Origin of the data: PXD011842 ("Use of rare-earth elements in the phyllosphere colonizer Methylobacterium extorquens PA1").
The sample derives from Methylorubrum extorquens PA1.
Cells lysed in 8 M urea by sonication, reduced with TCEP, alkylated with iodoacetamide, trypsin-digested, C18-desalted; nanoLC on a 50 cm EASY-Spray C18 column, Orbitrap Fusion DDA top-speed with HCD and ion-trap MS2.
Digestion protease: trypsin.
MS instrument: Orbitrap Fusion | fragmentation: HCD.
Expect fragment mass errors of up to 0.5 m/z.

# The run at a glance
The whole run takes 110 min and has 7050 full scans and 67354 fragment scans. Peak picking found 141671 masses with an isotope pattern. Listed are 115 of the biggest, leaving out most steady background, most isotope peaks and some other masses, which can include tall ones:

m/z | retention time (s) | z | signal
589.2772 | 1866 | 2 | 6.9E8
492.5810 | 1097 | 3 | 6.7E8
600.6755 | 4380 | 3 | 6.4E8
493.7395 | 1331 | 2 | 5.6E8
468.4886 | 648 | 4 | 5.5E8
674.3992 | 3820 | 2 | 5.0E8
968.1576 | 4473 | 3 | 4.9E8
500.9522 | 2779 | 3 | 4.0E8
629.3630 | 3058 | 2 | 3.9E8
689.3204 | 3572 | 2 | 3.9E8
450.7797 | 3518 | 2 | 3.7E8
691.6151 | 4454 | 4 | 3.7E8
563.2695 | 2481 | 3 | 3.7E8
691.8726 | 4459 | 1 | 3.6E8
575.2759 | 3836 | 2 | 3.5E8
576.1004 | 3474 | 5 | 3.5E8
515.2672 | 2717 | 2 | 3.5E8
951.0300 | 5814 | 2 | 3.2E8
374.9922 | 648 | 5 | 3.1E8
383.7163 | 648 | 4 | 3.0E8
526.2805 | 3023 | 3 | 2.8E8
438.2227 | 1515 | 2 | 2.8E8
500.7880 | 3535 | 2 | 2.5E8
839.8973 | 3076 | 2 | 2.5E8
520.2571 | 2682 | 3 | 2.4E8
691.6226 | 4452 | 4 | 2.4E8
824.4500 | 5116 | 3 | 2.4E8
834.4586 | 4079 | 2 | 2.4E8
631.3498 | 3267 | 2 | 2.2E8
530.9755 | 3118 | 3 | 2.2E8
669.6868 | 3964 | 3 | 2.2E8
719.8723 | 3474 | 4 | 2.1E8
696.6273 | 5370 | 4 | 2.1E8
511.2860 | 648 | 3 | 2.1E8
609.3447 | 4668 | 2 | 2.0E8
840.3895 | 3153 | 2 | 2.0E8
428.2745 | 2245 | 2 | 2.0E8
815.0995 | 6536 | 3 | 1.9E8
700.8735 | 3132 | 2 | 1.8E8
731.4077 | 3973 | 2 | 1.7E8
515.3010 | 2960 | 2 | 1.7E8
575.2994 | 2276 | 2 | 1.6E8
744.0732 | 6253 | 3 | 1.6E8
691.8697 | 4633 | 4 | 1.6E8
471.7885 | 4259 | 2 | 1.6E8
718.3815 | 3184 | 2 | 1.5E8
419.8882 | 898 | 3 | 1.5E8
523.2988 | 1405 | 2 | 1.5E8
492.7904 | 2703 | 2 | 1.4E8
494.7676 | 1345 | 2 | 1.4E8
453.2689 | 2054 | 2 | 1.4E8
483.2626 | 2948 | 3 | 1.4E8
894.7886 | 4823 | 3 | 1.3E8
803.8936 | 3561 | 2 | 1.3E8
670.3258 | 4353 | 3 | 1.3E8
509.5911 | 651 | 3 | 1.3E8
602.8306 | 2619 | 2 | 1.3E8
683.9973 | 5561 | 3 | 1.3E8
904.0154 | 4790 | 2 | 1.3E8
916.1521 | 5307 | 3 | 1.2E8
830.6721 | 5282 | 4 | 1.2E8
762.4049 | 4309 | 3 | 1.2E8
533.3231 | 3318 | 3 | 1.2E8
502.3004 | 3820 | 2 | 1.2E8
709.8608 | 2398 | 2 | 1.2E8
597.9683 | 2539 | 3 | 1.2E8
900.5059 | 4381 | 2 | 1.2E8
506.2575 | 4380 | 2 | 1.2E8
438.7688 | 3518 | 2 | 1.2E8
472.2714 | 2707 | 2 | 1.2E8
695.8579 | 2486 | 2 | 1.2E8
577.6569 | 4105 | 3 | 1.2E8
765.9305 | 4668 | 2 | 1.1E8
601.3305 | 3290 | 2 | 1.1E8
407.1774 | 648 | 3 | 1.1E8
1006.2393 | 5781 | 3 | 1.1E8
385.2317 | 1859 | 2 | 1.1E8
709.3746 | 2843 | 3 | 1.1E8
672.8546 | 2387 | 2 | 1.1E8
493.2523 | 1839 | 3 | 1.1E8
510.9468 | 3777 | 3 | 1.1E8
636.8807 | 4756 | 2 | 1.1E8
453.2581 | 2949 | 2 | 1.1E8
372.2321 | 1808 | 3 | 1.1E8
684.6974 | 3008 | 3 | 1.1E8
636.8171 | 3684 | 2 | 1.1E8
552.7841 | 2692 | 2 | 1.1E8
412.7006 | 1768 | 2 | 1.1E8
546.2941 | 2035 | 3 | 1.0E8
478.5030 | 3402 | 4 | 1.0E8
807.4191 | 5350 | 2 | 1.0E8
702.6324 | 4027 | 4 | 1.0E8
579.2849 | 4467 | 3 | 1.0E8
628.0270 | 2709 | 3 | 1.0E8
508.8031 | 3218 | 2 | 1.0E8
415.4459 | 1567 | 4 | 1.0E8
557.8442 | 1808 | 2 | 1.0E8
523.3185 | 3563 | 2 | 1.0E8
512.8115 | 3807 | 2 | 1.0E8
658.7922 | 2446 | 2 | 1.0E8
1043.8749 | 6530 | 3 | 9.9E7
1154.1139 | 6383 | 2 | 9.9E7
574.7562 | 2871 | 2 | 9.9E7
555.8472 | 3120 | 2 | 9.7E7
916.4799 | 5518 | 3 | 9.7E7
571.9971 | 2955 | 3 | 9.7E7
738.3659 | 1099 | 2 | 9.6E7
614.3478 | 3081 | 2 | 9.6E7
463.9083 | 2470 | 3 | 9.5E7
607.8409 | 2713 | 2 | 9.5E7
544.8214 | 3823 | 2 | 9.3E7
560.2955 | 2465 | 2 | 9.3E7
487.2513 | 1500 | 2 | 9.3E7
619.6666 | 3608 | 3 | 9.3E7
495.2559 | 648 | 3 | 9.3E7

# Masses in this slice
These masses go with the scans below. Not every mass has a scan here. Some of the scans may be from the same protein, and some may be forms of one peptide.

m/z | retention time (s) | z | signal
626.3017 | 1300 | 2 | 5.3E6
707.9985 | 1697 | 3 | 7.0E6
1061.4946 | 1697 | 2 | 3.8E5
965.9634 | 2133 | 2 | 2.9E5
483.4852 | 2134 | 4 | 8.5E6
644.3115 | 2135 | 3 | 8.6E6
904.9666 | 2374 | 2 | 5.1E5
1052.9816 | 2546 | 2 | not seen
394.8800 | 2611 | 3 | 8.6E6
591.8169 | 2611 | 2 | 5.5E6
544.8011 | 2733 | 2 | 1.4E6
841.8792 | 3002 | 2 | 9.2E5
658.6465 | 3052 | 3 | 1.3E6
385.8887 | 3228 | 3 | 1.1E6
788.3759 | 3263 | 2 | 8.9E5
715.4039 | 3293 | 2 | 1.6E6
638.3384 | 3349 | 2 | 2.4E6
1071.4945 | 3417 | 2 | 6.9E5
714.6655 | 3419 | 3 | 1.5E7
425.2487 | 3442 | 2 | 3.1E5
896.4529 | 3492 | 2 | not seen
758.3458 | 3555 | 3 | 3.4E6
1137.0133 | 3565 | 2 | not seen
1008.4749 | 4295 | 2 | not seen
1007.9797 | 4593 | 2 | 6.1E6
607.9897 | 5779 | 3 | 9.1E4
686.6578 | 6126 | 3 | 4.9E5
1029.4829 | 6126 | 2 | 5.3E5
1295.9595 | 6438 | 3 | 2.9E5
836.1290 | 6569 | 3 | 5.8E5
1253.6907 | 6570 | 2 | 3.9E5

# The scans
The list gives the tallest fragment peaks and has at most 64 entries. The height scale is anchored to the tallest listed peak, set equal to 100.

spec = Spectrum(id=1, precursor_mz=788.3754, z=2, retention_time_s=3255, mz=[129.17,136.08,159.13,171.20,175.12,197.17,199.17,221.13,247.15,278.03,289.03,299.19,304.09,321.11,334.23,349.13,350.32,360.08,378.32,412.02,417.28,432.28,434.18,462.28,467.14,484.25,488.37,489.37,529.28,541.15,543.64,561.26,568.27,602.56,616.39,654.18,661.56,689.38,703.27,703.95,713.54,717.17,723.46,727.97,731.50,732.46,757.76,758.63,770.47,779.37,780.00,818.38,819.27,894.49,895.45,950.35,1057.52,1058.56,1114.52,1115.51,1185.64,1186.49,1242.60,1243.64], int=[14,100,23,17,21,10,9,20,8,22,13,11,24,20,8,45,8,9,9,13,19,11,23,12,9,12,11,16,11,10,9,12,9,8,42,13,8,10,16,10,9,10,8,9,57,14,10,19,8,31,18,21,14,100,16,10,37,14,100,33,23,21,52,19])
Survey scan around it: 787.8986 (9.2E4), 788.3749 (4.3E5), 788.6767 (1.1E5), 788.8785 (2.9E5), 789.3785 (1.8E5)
Assignment: IGYGAGYYDQAIER (confidence 99%)
Protein: 5-formyltetrahydrofolate cyclo-ligase (KEC54_13270, A0A2N9AS04, Methylorubrum extorquens)
Peaks accounted for: 175.12 = y1; 304.09 = y2; 417.28 = y3; 488.37 = y4; 616.39 = y5; 731.50 = y6; 894.49 = y7; 1057.52 = y8; 529.28 = y8++; 1114.52 = y9; 1185.64 = y10; 1242.60 = y11; 171.20 = b2; 334.23 = b3; 462.28 = b5; 434.18 = a5; 779.37 = p-H2O++; 136.08 = Y immonium; 732.46 = y6 13C; 895.45 = y7 13C; 1058.56 = y8 13C; 1115.51 = y9 13C; 1186.49 = y10 13C; 1243.64 = y11 13C

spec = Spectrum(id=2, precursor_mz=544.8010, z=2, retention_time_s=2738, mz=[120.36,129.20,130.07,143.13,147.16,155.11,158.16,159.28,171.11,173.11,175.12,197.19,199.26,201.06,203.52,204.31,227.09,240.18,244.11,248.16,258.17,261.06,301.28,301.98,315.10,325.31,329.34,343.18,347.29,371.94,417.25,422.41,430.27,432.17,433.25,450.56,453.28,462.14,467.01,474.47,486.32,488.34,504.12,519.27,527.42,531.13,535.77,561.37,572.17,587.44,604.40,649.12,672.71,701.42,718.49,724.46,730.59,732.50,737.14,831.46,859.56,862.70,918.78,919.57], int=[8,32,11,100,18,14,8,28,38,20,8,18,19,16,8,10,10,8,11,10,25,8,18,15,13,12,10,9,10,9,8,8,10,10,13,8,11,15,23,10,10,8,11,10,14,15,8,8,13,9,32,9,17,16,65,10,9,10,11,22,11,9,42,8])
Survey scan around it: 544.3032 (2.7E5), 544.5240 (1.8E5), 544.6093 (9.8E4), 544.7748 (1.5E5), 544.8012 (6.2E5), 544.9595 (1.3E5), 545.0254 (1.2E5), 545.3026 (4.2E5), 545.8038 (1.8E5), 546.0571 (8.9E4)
Assignment: GLSLNAADVTK (confidence 99%)
Protein: Efflux pump membrane transporter (KEC54_18315, A0AAX3WC17, Methylorubrum extorquens)
Peaks accounted for: 147.16 = y1; 248.16 = y2; 347.29 = y3; 462.14 = y4; 604.40 = y6; 718.49 = y7; 831.46 = y8; 171.11 = b2; 258.17 = b3; 129.20 = y1-H2O; 701.42 = y7-NH3; 240.18 = b3-H2O; 724.46 = b8-H2O; 143.13 = a2; 343.18 = a4; 535.77 = p-H2O++

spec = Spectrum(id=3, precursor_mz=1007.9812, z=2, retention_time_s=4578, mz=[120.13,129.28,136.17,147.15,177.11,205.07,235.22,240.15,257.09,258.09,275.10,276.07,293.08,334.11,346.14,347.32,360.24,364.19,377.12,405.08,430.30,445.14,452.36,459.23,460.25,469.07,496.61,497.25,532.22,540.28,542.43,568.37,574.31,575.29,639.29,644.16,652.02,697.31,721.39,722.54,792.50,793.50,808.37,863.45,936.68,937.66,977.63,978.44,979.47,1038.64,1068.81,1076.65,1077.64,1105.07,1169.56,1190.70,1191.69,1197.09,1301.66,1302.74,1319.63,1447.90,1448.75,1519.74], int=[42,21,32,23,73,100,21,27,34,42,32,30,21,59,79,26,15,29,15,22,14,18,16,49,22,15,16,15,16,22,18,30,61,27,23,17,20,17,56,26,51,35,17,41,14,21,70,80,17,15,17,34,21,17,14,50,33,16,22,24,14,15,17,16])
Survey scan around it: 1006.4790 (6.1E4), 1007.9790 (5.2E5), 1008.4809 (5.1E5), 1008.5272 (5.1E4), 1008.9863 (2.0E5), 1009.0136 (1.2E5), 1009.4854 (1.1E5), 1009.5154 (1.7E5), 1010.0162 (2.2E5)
Assignment: GFEYAEQNVNAAFDLAQK (confidence 99%)
Protein: Granule-associated protein (gap, A0A1S1P557, Methylorubrum extorquens)
Peaks accounted for: 147.15 = y1; 275.10 = y2; 346.14 = y3; 459.23 = y4; 574.31 = y5; 721.39 = y6; 792.50 = y7; 863.45 = y8; 977.63 = y9; 1076.65 = y10; 1190.70 = y11; 1447.90 = y13; 205.07 = b2; 334.11 = b3; 497.25 = b4; 568.37 = b5; 697.31 = b6; 1038.64 = b9; 257.09 = y2-H2O; 1301.66 = y12-NH3; 808.37 = b7-NH3; 177.11 = a2; 469.07 = a4; 540.28 = a5; 120.13 = F immonium; 136.17 = Y immonium; 575.29 = y5 13C; 722.54 = y6 13C; 1077.64 = y10 13C; 1191.69 = y11 13C

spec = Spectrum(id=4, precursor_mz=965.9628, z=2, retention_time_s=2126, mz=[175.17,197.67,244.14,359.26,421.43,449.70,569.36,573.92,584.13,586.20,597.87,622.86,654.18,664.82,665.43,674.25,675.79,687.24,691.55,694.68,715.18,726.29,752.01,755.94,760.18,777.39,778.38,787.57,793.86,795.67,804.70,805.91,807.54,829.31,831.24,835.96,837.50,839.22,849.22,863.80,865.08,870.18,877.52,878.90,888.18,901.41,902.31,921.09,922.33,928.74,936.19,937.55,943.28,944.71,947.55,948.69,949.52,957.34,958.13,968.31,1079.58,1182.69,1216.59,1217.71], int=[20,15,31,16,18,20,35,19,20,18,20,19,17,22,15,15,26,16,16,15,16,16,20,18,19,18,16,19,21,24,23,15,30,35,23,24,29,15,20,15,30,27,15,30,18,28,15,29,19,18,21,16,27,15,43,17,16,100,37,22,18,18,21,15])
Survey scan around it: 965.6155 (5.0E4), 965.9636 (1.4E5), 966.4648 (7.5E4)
Assignment: SRDVQEAMQHQAEFVR (confidence 98%)
Protein: Granule-associated protein (gap, A0A1S1P557, Methylorubrum extorquens)
Peaks accounted for: 175.17 = y1; 421.43 = y3; 1216.59 = y10; 244.14 = b2; 359.26 = b3; 586.20 = b5; 715.18 = b6; 1182.69 = b10; 829.31 = b14++; 569.36 = b5-NH3; 957.34 = p-H2O++; 1217.71 = y10 13C

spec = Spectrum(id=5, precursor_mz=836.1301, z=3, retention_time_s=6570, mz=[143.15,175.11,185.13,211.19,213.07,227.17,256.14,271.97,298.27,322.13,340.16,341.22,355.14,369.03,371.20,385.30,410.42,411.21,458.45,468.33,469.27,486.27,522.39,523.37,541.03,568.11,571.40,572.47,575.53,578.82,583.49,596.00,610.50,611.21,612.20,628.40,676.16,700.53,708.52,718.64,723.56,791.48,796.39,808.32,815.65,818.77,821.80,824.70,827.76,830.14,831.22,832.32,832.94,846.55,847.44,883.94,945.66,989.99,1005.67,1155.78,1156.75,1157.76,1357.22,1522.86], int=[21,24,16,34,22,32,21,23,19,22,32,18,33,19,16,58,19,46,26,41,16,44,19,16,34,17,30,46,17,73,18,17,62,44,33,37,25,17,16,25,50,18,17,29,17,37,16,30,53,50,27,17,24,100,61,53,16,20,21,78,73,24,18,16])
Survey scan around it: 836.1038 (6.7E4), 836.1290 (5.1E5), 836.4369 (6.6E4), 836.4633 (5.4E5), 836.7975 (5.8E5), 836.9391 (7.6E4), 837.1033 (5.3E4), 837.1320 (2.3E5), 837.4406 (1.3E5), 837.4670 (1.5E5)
Assignment: AAETIAAIPELAEAPLVGAFWPIR (confidence 99%)
Protein: 5-formyltetrahydrofolate cyclo-ligase (KEC54_13270, A0A2N9AS04, Methylorubrum extorquens)
Peaks accounted for: 175.11 = y1; 385.30 = y3; 571.40 = y4; 846.55 = y7; 945.66 = y8; 1155.78 = y10; 883.94 = y16++; 143.15 = b2; 486.27 = b5; 628.40 = b7; 541.03 = b11++; 700.53 = y5-H2O; 1522.86 = y14-NH3; 468.33 = b5-H2O; 830.14 = p-H2O+++; 469.27 = b5-H2O 13C; 847.44 = y7 13C

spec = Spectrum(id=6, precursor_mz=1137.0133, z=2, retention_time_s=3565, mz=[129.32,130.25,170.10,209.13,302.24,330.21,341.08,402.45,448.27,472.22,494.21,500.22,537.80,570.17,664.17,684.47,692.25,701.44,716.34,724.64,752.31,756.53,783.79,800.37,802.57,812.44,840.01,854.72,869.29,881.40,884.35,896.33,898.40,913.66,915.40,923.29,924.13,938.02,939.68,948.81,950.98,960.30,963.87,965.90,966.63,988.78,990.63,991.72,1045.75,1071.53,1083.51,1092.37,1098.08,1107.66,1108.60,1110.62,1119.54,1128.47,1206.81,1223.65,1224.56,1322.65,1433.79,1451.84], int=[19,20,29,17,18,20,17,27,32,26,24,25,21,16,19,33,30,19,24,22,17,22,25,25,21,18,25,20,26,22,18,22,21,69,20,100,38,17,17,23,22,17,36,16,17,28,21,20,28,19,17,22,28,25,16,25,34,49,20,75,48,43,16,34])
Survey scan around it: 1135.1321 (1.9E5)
Assignment: MTNTPNYEVPTEMRDFAEK (confidence 90%)
Protein: Granule-associated protein (gap, A0A1S1P557, Methylorubrum extorquens)
Peaks accounted for: 494.21 = y4; 896.33 = y7; 1223.65 = y10; 1322.65 = y11; 1451.84 = y12; 913.66 = y15++; 1071.53 = y18++; 448.27 = b4; 130.25 = y1-NH3; 1433.79 = y12-H2O; 330.21 = b3-NH3 or y3-NH3; 963.87 = y16++ or b16++; 1128.47 = p-H2O++; 1224.56 = y10 13C

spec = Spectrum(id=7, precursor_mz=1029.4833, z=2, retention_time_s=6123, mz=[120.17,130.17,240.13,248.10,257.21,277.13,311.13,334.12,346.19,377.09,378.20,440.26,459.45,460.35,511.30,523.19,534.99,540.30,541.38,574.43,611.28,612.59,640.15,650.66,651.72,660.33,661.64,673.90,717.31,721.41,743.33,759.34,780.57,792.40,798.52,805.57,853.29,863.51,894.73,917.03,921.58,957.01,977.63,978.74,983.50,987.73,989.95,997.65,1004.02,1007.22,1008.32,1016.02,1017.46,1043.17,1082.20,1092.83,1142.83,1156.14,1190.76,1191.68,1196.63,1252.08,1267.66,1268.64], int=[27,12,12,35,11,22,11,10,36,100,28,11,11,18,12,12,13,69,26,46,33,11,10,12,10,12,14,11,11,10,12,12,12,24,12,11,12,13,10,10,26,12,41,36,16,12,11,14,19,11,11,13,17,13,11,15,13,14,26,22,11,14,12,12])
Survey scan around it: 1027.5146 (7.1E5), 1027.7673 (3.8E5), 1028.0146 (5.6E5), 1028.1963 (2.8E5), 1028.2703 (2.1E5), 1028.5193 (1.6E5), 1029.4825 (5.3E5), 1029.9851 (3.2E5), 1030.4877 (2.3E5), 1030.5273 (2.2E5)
Relative to scan 3, this peptide measures about 43.00 Da heavier. Shared peaks include scan 3's y3, y4, y5, y6, y7, y8, y9 and y11. Shifted by that mass: scan 3's b2 to 248.10, b3 to 377.09, b4 to 540.30, b5 to 611.28.
Assignment: [+43.0058]-GFEYAEQNVNAAFDLAQK (confidence 90%)
Protein: Granule-associated protein (gap, A0A1S1P557, Methylorubrum extorquens)
Peaks accounted for: 346.19 = y3; 459.45 = y4; 574.43 = y5; 721.41 = y6; 792.40 = y7; 863.51 = y8; 977.63 = y9; 1190.76 = y11; 248.10 = b2; 377.09 = b3; 540.30 = b4; 611.28 = b5; 130.17 = y1-NH3; 257.21 = y2-H2O; 120.17 = F immonium; 378.20 = b3 13C; 541.38 = b4 13C; 1191.68 = y11 13C

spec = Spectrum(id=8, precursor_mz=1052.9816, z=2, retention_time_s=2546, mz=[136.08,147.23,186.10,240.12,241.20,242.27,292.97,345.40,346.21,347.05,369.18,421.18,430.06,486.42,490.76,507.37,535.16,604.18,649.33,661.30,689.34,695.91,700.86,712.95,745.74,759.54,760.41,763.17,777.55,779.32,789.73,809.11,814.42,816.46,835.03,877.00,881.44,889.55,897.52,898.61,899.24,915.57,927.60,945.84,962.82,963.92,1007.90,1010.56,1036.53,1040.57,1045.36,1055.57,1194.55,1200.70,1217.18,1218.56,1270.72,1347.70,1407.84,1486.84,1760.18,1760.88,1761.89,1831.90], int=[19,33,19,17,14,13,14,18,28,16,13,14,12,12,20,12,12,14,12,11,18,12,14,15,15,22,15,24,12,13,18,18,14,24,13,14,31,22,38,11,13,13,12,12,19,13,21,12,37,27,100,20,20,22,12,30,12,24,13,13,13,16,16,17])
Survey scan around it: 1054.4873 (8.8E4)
Assignment: [-17.0265]-QAYEQGVETARENANDAQK (confidence 99%)
Protein: Granule-associated protein (gap, A0A1S1P557, Methylorubrum extorquens)
Peaks accounted for: 147.23 = y1; 889.55 = y8; 1045.36 = y9; 759.54 = b7; 1200.70 = y11-NH3; 346.21 = b3 or y3; 136.08 = Y immonium

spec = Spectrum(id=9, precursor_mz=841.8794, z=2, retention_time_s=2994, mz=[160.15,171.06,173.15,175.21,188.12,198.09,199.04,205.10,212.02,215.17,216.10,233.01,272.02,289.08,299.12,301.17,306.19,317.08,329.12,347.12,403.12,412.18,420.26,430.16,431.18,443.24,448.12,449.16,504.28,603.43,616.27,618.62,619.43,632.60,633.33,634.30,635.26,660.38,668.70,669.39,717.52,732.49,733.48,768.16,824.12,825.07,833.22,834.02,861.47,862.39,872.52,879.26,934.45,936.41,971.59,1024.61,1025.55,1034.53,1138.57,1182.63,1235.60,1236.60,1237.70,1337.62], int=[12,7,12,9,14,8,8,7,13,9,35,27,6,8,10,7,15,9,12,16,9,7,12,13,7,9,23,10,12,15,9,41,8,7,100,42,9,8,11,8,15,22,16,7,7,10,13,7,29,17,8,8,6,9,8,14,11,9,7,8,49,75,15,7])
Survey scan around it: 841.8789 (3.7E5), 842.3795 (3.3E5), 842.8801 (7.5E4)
Against scan 6, this peptide measures about 590.27 Da lighter. The peaks in common include that scan's b4. Shifted by that mass, divided by the ion's charge: that scan's y7 to 306.19 (y2 here), y10 to 633.33 (y5 here), y11 to 732.49 (y6 here), y12 to 861.47 (y7 here), y15++ to 618.62 (y10++ here).
Assignment: MTNTPNYEVPTEMR (confidence 99%)
Protein: Granule-associated protein (gap, A0A1S1P557, Methylorubrum extorquens)
Peaks accounted for: 175.21 = y1; 306.19 = y2; 633.33 = y5; 732.49 = y6; 861.47 = y7; 1024.61 = y8; 1138.57 = y9; 1235.60 = y10; 618.62 = y10++; 233.01 = b2; 347.12 = b3; 448.12 = b4; 289.08 = y2-NH3; 616.27 = y5-NH3; 215.17 = b2-H2O; 329.12 = b3-H2O; 430.16 = b4-H2O; 934.45 = b8-NH3; 205.10 = a2; 420.26 = a4; 833.22 = p-H2O++; 449.16 = b4 13C; 634.30 = y5 13C; 862.39 = y7 13C; 1025.55 = y8 13C

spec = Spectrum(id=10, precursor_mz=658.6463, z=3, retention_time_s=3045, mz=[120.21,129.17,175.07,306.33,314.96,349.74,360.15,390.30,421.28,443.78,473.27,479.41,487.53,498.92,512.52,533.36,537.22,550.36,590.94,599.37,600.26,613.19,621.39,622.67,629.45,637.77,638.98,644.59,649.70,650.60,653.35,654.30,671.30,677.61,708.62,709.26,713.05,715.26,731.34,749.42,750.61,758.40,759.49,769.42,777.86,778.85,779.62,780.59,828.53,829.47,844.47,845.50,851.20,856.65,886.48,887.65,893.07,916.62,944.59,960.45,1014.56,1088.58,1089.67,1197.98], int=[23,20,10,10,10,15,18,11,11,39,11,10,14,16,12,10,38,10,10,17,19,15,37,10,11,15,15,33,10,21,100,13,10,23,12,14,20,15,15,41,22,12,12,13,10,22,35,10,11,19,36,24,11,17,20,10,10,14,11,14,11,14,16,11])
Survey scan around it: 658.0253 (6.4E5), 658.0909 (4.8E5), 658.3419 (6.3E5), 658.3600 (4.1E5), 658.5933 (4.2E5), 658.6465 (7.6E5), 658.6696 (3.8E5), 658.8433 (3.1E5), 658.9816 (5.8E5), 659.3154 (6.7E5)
Assignment: [+43.0058]-SRDVQEAMQHQAEFVR (confidence 30%)
Protein: Granule-associated protein (gap, A0A1S1P557, Methylorubrum extorquens), if the peptide is right
Peaks accounted for: 175.07 = y1; 421.28 = y3; 550.36 = y4; 621.39 = y5; 749.42 = y6; 886.48 = y7; 443.78 = y7++; 1014.56 = y8; 844.47 = y14++; 629.45 = b5; 758.40 = b6; 829.47 = b7; 960.45 = b8; 1088.58 = b9; 613.19 = b10++; 677.61 = b11++; 713.05 = b12++; 851.20 = b14++; 533.36 = y4-NH3; 731.34 = y6-H2O; 120.21 = F immonium; 750.61 = y6 13C; 887.65 = y7 13C

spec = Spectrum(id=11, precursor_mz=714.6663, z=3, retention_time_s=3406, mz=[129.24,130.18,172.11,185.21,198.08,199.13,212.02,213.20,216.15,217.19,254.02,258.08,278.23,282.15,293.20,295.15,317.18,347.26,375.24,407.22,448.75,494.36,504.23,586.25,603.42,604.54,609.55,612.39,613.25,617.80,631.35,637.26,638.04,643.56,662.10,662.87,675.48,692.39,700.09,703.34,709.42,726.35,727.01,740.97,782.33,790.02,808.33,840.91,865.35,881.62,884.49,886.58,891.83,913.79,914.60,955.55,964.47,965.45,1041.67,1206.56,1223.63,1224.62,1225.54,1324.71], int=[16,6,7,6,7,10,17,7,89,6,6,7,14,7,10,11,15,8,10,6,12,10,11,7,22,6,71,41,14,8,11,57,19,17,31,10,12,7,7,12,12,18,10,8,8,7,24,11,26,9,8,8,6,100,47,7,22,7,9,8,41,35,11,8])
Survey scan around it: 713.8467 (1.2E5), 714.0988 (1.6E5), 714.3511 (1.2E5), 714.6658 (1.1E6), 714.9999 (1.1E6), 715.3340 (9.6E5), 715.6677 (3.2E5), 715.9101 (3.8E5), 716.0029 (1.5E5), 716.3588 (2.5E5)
Compared with scan 6, this peptide measures about 131.03 Da lighter. The peaks in common include that scan's y4, y10 and y15++. Moved by the same mass: scan 6's b4 to 317.18 (b3 here).
Assignment: TNTPNYEVPTEMRDFAEK (confidence 99%)
Protein: Granule-associated protein (gap, A0A1S1P557, Methylorubrum extorquens)
Peaks accounted for: 347.26 = y3; 494.36 = y4; 448.75 = y7++; 1223.63 = y10; 612.39 = y10++; 662.10 = y11++; 726.35 = y12++; 808.33 = y13++; 865.35 = y14++; 913.79 = y15++; 216.15 = b2; 317.18 = b3; 129.24 = y1-H2O; 258.08 = y2-H2O; 1206.56 = y10-NH3; 198.08 = b2-H2O; 199.13 = b2-NH3; 603.42 = y10-H2O++ or y15-H2O+++; 609.55 = y5 or y15+++; 1224.62 = y10 13C

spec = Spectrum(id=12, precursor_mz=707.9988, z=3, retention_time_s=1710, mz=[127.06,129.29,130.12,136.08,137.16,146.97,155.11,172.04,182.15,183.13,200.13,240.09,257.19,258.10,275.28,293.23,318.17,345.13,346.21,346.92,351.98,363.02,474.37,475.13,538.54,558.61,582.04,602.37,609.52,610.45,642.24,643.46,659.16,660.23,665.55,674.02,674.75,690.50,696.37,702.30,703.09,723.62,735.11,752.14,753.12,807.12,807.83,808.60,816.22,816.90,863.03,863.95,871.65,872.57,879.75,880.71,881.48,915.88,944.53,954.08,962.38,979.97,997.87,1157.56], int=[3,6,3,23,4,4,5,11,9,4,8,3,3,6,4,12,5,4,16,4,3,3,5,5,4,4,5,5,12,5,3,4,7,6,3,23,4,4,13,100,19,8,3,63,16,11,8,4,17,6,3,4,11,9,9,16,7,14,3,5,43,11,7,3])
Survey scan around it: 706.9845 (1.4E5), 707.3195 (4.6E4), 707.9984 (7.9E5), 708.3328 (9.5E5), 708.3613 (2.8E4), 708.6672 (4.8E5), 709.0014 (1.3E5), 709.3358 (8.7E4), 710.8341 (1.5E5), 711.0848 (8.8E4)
Assignment: QAYEQGVETARENANDAQK (confidence 99%)
Protein: Granule-associated protein (gap, A0A1S1P557, Methylorubrum extorquens)
Peaks accounted for: 146.97 = y1; 275.28 = y2; 346.21 = y3; 609.52 = y11++; 674.02 = y12++; 723.62 = y13++; 752.14 = y14++; 816.22 = y15++; 880.71 = y16++; 962.38 = y17++; 200.13 = b2; 363.02 = b3; 257.19 = y2-H2O; 258.10 = y2-NH3; 807.12 = y15-H2O++; 871.65 = y16-H2O++; 345.13 = b3-H2O; 172.04 = a2; 182.15 = b2-H2O or b3++; 915.88 = b17-NH3++ or b17-H2O++; 702.30 = p-H2O+++; 136.08 = Y immonium

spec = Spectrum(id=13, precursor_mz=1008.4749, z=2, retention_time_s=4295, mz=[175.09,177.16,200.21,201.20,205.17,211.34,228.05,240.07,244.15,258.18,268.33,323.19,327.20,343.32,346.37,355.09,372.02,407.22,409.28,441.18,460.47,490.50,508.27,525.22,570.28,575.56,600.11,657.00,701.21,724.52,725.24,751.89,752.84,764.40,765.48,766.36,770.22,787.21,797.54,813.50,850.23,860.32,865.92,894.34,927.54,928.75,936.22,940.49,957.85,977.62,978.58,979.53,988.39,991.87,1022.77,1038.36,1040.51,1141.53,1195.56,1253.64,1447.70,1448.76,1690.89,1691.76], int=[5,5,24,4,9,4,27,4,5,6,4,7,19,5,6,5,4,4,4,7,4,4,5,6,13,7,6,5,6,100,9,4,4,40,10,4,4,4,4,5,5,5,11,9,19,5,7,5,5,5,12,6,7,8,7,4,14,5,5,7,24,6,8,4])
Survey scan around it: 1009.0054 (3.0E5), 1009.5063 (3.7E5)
Assignment: no peptide assigned

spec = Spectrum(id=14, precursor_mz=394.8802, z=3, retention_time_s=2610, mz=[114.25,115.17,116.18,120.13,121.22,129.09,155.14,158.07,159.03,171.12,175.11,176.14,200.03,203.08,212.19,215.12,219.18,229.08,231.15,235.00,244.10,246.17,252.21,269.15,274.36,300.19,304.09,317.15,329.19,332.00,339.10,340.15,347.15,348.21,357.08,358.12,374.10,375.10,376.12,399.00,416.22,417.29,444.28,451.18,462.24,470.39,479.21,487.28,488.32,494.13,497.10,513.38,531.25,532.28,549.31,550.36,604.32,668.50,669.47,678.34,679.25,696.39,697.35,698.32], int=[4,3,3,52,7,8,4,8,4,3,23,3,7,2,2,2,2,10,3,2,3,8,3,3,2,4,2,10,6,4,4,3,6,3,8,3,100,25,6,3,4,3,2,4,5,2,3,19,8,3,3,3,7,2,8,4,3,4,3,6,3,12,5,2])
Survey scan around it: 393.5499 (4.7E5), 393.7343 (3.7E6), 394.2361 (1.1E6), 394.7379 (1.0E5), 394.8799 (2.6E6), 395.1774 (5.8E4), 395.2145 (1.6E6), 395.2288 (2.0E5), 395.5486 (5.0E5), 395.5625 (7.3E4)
Assignment: KAFDSFIGAAR (confidence 99%)
Protein: Granule-associated protein (gap, A0A1S1P557, Methylorubrum extorquens)
Peaks accounted for: 175.11 = y1; 246.17 = y2; 317.15 = y3; 374.10 = y4; 487.28 = y5; 244.10 = y5++; 347.15 = b3; 462.24 = b4; 549.31 = b5; 696.39 = b6; 158.07 = y1-NH3; 229.08 = y2-NH3; 300.19 = y3-NH3; 357.08 = y4-NH3; 329.19 = b3-H2O; 120.13 = F immonium; 375.10 = y4 13C; 488.32 = y5 13C; 550.36 = b5 13C; 697.35 = b6 13C

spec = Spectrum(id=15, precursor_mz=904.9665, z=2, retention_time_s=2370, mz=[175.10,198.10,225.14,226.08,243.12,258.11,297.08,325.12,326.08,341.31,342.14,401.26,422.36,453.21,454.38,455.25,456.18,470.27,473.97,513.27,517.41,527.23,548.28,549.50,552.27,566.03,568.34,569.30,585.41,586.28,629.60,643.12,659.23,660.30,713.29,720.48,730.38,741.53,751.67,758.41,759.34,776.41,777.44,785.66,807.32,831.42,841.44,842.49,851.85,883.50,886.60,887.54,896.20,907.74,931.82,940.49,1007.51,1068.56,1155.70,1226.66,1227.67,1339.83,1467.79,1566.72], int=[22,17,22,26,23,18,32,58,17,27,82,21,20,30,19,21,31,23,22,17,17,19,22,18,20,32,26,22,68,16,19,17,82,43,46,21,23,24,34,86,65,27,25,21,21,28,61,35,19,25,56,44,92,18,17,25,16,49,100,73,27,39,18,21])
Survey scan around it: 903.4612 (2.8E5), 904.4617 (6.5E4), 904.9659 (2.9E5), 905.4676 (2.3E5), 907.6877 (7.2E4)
Assignment: QNVQIASGAVGAQPSPER (confidence 99%)
Protein: Efflux pump membrane transporter (KEC54_18315, A0AAX3WC17, Methylorubrum extorquens)
Peaks accounted for: 175.10 = y1; 401.26 = y3; 585.41 = y5; 713.29 = y6; 841.44 = y8; 940.49 = y9; 1068.56 = y11; 1155.70 = y12; 1226.66 = y13; 1339.83 = y14; 1467.79 = y15; 1566.72 = y16; 243.12 = b2; 342.14 = b3; 470.27 = b4; 741.53 = b7; 568.34 = y5-NH3; 225.14 = b2-H2O; 226.08 = b2-NH3; 325.12 = b3-NH3; 453.21 = b4-NH3; 1007.51 = b11-H2O; 896.20 = p-H2O++; 586.28 = y5 13C; 842.49 = y8 13C; 1227.67 = y13 13C

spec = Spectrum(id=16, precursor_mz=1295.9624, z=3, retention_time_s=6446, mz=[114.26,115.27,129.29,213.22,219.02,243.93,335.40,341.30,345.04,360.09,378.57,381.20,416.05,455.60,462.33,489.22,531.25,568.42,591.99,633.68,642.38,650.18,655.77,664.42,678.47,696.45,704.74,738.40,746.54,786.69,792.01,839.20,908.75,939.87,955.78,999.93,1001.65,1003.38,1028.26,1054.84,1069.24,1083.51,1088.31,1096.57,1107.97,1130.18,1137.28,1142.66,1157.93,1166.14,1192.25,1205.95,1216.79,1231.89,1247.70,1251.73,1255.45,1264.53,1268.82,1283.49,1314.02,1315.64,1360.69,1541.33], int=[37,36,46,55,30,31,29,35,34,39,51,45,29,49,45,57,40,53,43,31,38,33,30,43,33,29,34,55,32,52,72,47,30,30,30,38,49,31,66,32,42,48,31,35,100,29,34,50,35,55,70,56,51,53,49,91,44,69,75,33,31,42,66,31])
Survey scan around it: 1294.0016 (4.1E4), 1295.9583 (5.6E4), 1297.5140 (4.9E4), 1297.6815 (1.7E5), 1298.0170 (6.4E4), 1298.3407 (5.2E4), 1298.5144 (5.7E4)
Assignment: not identified

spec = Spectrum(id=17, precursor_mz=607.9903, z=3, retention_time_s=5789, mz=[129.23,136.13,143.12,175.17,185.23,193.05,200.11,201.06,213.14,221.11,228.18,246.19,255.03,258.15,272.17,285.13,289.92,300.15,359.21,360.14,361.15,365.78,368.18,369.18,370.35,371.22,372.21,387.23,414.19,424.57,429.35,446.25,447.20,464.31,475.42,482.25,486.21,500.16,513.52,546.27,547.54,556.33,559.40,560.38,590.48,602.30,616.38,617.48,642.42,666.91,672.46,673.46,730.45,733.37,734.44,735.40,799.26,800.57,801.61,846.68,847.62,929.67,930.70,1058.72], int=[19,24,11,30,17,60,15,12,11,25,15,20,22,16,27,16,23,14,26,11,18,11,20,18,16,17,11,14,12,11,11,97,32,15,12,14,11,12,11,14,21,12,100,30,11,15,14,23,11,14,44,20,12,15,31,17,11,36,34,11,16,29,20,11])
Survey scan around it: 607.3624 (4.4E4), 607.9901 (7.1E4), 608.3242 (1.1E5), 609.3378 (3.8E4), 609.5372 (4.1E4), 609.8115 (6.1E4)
Assignment: GYSALMAAQEQLLSLAR (confidence 99%)
Protein: Efflux pump membrane transporter (KEC54_18315, A0AAX3WC17, Methylorubrum extorquens)
Peaks accounted for: 175.17 = y1; 246.19 = y2; 359.21 = y3; 446.25 = y4; 559.40 = y5; 672.46 = y6; 800.57 = y7; 929.67 = y8; 221.11 = b2; 228.18 = y2-H2O; 361.15 = b4-H2O; 193.05 = a2; 464.31 = a5; 602.30 = p-H2O+++; 136.13 = Y immonium; 560.38 = y5 13C; 673.46 = y6 13C; 930.70 = y8 13C

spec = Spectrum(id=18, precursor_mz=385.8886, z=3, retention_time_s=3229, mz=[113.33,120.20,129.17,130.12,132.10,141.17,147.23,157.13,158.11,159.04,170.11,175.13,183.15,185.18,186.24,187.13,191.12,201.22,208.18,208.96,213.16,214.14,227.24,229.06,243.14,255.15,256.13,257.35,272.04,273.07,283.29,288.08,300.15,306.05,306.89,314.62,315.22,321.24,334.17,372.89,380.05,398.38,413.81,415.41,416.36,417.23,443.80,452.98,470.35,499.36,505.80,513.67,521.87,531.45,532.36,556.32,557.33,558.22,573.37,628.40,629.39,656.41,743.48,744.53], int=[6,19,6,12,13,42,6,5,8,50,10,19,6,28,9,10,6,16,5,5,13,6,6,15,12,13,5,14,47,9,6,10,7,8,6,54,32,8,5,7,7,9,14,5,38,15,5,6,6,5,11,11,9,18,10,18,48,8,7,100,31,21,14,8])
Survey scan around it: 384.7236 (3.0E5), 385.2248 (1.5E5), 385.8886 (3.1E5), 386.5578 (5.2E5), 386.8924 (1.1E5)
Assignment: IWIDPDKLR (confidence 98%)
Protein: Efflux pump membrane transporter (KEC54_18315, A0AAX3WC17, Methylorubrum extorquens)
Peaks accounted for: 175.13 = y1; 416.36 = y3; 531.45 = y4; 628.40 = y5; 314.62 = y5++; 743.48 = y6; 521.87 = y8++; 300.15 = b2; 157.13 = y1-H2O; 158.11 = y1-NH3; 398.38 = y3-H2O; 257.35 = y4-H2O++; 159.04 = W immonium; 417.23 = y3 13C; 629.39 = y5 13C; 744.53 = y6 13C

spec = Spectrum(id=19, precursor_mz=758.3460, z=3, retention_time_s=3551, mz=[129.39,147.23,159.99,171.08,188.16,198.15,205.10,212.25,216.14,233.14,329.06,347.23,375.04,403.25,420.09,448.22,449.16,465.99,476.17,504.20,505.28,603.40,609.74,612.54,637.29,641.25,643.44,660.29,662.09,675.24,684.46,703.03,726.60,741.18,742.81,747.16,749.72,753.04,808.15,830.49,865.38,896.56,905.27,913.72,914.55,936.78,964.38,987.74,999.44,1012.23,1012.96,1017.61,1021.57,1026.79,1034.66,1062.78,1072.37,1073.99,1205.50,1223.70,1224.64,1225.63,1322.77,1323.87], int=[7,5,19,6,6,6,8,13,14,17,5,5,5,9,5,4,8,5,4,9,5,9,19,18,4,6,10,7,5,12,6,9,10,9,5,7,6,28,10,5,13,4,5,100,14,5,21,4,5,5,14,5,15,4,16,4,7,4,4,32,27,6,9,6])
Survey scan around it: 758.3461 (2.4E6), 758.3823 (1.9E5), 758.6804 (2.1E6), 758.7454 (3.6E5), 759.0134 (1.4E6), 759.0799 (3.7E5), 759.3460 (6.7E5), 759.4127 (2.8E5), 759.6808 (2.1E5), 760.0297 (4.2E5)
Same neutral mass as scan 6, in a different charge state and at about the same time. The peaks in common include scan 6's b4, y7, y10, y11 and y15++.
Assignment: MTNTPNYEVPTEMRDFAEK (confidence 99%)
Protein: Granule-associated protein (gap, A0A1S1P557, Methylorubrum extorquens)
Peaks accounted for: 147.23 = y1; 896.56 = y7; 1223.70 = y10; 612.54 = y10++; 1322.77 = y11; 662.09 = y11++; 726.60 = y12++; 808.15 = y13++; 865.38 = y14++; 913.72 = y15++; 643.44 = y16+++; 233.14 = b2; 448.22 = b4; 1012.23 = y17-H2O++; 1062.78 = y18-H2O++; 205.10 = a2; 603.40 = y10-H2O++ or y15-H2O+++; 609.74 = y15+++ or y5; 964.38 = y16++ or b16++; 1224.64 = y10 13C; 1323.87 = y11 13C

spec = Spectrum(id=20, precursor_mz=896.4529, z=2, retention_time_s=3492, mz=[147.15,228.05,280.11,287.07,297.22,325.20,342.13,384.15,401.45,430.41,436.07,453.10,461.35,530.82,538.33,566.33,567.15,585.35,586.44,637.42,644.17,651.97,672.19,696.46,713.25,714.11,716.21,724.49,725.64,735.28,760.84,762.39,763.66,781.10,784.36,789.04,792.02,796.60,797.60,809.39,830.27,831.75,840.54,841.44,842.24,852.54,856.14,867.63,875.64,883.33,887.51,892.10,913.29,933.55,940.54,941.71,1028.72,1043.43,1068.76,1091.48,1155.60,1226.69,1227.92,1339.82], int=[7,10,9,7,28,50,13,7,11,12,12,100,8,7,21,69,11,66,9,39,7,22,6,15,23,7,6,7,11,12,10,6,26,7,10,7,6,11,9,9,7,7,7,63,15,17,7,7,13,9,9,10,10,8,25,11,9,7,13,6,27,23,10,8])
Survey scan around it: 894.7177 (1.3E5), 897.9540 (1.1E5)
Relative to scan 15, the neutral mass is about 17.03 Da lighter. Recurring here: scan 15's y3, y5, y8, y9, y12, y13 and y14. Shifted by that mass: that scan's b3 to 325.20, b4 to 453.10, b7 to 724.49.
Assignment: [-17.0265]-QNVQIASGAVGAQPSPER (confidence 99%)
Protein: Efflux pump membrane transporter (KEC54_18315, A0AAX3WC17, Methylorubrum extorquens)
Peaks accounted for: 401.45 = y3; 585.35 = y5; 784.36 = y7; 841.44 = y8; 940.54 = y9; 1155.60 = y12; 1226.69 = y13; 1339.82 = y14; 325.20 = b3; 453.10 = b4; 566.33 = b5; 637.42 = b6; 724.49 = b7; 852.54 = b9; 384.15 = y3-NH3; 933.55 = b10-H2O; 297.22 = a3; 538.33 = a5; 696.46 = a7 or y6-NH3; 887.51 = p-H2O++; 567.15 = b5 13C; 586.44 = y5 13C; 842.24 = y8 13C; 941.71 = y9 13C

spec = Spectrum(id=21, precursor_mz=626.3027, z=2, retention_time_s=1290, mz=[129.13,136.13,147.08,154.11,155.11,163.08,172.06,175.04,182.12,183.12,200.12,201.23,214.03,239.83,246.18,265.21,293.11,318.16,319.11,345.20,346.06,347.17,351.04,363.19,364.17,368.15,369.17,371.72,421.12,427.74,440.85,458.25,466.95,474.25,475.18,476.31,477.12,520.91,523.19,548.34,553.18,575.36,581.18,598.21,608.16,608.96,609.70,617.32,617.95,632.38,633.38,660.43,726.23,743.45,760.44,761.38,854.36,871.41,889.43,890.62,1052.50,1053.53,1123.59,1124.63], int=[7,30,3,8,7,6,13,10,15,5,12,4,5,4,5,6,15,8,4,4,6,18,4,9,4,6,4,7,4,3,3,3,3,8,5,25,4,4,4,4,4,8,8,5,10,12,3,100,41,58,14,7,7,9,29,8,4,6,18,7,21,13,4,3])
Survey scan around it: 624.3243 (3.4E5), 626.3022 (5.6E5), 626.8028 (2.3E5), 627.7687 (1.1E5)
Assignment: QAYEQGVETAR (confidence 99%)
Protein: Granule-associated protein (gap, A0A1S1P557, Methylorubrum extorquens)
Peaks accounted for: 175.04 = y1; 246.18 = y2; 347.17 = y3; 476.31 = y4; 575.36 = y5; 632.38 = y6; 760.44 = y7; 889.43 = y8; 1052.50 = y9; 1123.59 = y10; 200.12 = b2; 363.19 = b3; 458.25 = y4-H2O; 743.45 = y7-NH3; 871.41 = y8-H2O; 182.12 = b2-H2O; 345.20 = b3-H2O; 474.25 = b4-H2O; 172.06 = a2; 617.32 = p-H2O++; 136.13 = Y immonium; 477.12 = y4 13C; 633.38 = y6 13C; 761.38 = y7 13C; 890.62 = y8 13C; 1053.53 = y9 13C; 1124.63 = y10 13C

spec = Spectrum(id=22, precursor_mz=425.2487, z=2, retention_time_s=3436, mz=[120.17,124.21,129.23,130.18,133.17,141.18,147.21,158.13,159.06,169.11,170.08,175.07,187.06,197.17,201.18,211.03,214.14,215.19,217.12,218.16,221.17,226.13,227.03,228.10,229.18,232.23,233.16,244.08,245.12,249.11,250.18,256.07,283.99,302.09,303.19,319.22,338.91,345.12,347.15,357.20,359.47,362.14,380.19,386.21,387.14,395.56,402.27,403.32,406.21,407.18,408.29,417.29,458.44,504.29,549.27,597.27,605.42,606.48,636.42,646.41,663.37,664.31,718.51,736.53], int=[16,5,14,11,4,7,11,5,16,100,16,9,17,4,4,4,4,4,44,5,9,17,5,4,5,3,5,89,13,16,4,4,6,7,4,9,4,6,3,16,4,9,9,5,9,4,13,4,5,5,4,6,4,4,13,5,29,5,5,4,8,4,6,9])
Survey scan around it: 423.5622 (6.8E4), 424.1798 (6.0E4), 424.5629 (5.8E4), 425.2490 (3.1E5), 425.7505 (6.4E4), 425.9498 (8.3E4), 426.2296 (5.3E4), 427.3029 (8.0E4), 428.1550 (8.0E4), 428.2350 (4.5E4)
Assignment: LMTFLPK (confidence 99%)
Protein: Efflux pump membrane transporter (KEC54_18315, A0AAX3WC17, Methylorubrum extorquens)
Peaks accounted for: 147.21 = y1; 244.08 = y2; 357.20 = y3; 504.29 = y4; 605.42 = y5; 736.53 = y6; 129.23 = y1-H2O; 226.13 = y2-H2O; 718.51 = y6-H2O; 217.12 = a2; 120.17 = F immonium

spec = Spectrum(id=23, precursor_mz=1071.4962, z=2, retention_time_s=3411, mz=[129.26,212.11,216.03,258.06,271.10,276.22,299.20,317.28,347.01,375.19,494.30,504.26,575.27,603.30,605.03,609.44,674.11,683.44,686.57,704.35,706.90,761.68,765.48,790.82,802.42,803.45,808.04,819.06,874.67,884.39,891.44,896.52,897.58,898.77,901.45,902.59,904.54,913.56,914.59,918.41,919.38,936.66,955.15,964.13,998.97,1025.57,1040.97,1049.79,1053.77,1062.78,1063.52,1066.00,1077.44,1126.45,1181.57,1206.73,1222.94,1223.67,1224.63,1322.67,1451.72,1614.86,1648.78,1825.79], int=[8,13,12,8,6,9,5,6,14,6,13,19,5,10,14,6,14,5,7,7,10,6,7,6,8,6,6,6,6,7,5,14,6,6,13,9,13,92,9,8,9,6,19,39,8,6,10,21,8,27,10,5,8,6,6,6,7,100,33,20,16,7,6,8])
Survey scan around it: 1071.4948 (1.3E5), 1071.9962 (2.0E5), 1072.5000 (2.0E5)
Same neutral mass as scan 11, at another charge and at about the same time. The peaks in common include that scan's b2, b3, y3, y4, y10, y13++ and y15++.
Assignment: TNTPNYEVPTEMRDFAEK (confidence 99%)
Protein: Granule-associated protein (gap, A0A1S1P557, Methylorubrum extorquens)
Peaks accounted for: 276.22 = y2; 347.01 = y3; 494.30 = y4; 609.44 = y5; 765.48 = y6; 896.52 = y7; 1025.57 = y8; 1126.45 = y9; 1223.67 = y10; 1322.67 = y11; 1451.72 = y12; 1614.86 = y13; 808.04 = y13++; 1825.79 = y15; 913.56 = y15++; 964.13 = y16++; 216.03 = b2; 317.28 = b3; 919.38 = b8; 1648.78 = b14; 129.26 = y1-H2O; 258.06 = y2-H2O; 1206.73 = y10-NH3; 603.30 = y10-H2O++; 904.54 = y15-H2O++; 955.15 = y16-H2O++; 299.20 = b3-H2O; 674.11 = b6-NH3; 802.42 = b7-H2O; 901.45 = b8-H2O; 891.44 = a8; 1062.78 = p-H2O++; 897.58 = y7 13C; 902.59 = b8-H2O 13C; 1224.63 = y10 13C

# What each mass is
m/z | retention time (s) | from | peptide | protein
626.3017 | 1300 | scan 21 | QAYEQGVETAR | gap
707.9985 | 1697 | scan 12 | QAYEQGVETARENANDAQK | gap
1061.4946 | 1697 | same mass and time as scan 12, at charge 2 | QAYEQGVETARENANDAQK | gap
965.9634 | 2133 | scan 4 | SRDVQEAMQHQAEFVR | gap
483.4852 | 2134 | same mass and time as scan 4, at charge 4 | SRDVQEAMQHQAEFVR | gap
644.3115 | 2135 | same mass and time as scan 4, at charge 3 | SRDVQEAMQHQAEFVR | gap
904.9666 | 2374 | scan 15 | QNVQIASGAVGAQPSPER | Efflux pump membrane transporter (A0AAX3WC17)
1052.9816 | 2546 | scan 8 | [-17.0265]-QAYEQGVETARENANDAQK | gap
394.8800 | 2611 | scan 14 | KAFDSFIGAAR | gap
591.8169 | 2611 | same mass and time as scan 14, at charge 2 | KAFDSFIGAAR | gap
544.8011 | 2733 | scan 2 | GLSLNAADVTK | Efflux pump membrane transporter (A0AAX3WC17)
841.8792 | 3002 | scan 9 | MTNTPNYEVPTEMR | gap
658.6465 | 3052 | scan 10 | [+43.0058]-SRDVQEAMQHQAEFVR (only a guess) | gap, if the peptide is right
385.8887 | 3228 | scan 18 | IWIDPDKLR | Efflux pump membrane transporter (A0AAX3WC17)
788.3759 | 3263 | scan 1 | IGYGAGYYDQAIER | 5-formyltetrahydrofolate cyclo-ligase (A0A2N9AS04)
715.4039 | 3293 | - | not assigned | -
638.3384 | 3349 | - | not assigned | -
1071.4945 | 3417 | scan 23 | TNTPNYEVPTEMRDFAEK | gap
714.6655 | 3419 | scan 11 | TNTPNYEVPTEMRDFAEK | gap
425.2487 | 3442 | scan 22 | LMTFLPK | Efflux pump membrane transporter (A0AAX3WC17)
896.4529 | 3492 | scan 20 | [-17.0265]-QNVQIASGAVGAQPSPER | Efflux pump membrane transporter (A0AAX3WC17)
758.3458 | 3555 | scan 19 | MTNTPNYEVPTEMRDFAEK | gap
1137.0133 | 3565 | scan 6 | MTNTPNYEVPTEMRDFAEK | gap
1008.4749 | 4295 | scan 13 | not assigned | -
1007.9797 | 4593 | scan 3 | GFEYAEQNVNAAFDLAQK | gap
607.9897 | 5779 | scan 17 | GYSALMAAQEQLLSLAR | Efflux pump membrane transporter (A0AAX3WC17)
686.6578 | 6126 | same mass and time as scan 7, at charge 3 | [+43.0058]-GFEYAEQNVNAAFDLAQK | gap
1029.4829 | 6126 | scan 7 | [+43.0058]-GFEYAEQNVNAAFDLAQK | gap
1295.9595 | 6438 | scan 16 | not assigned | -
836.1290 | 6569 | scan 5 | AAETIAAIPELAEAPLVGAFWPIR | 5-formyltetrahydrofolate cyclo-ligase (A0A2N9AS04)
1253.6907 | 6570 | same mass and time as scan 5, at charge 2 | AAETIAAIPELAEAPLVGAFWPIR | 5-formyltetrahydrofolate cyclo-ligase (A0A2N9AS04)

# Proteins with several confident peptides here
- Scans 1 and 5: 2 peptides of 5-formyltetrahydrofolate cyclo-ligase (KEC54_13270, A0A2N9AS04, Methylorubrum extorquens). These scans cover residues 38-61 and 137-150 of its 196 residues.
- Scans 2, 15, 17, 18, 20 and 22: 5 peptides of Efflux pump membrane transporter (KEC54_18315, A0AAX3WC17, Methylorubrum extorquens). These scans cover residues 186-205, 210-227, 687-703 and 842-848 of its 1054 residues.
- Scans 3, 4, 6, 7, 8, 9, 11, 12, 14, 19, 21 and 23: 8 peptides of Granule-associated protein (gap, A0A1S1P557, Methylorubrum extorquens). These scans cover residues 1-19, 26-36, 60-77, 81-96 and 137-155 of its 158 residues. Scan 10 may belong here too.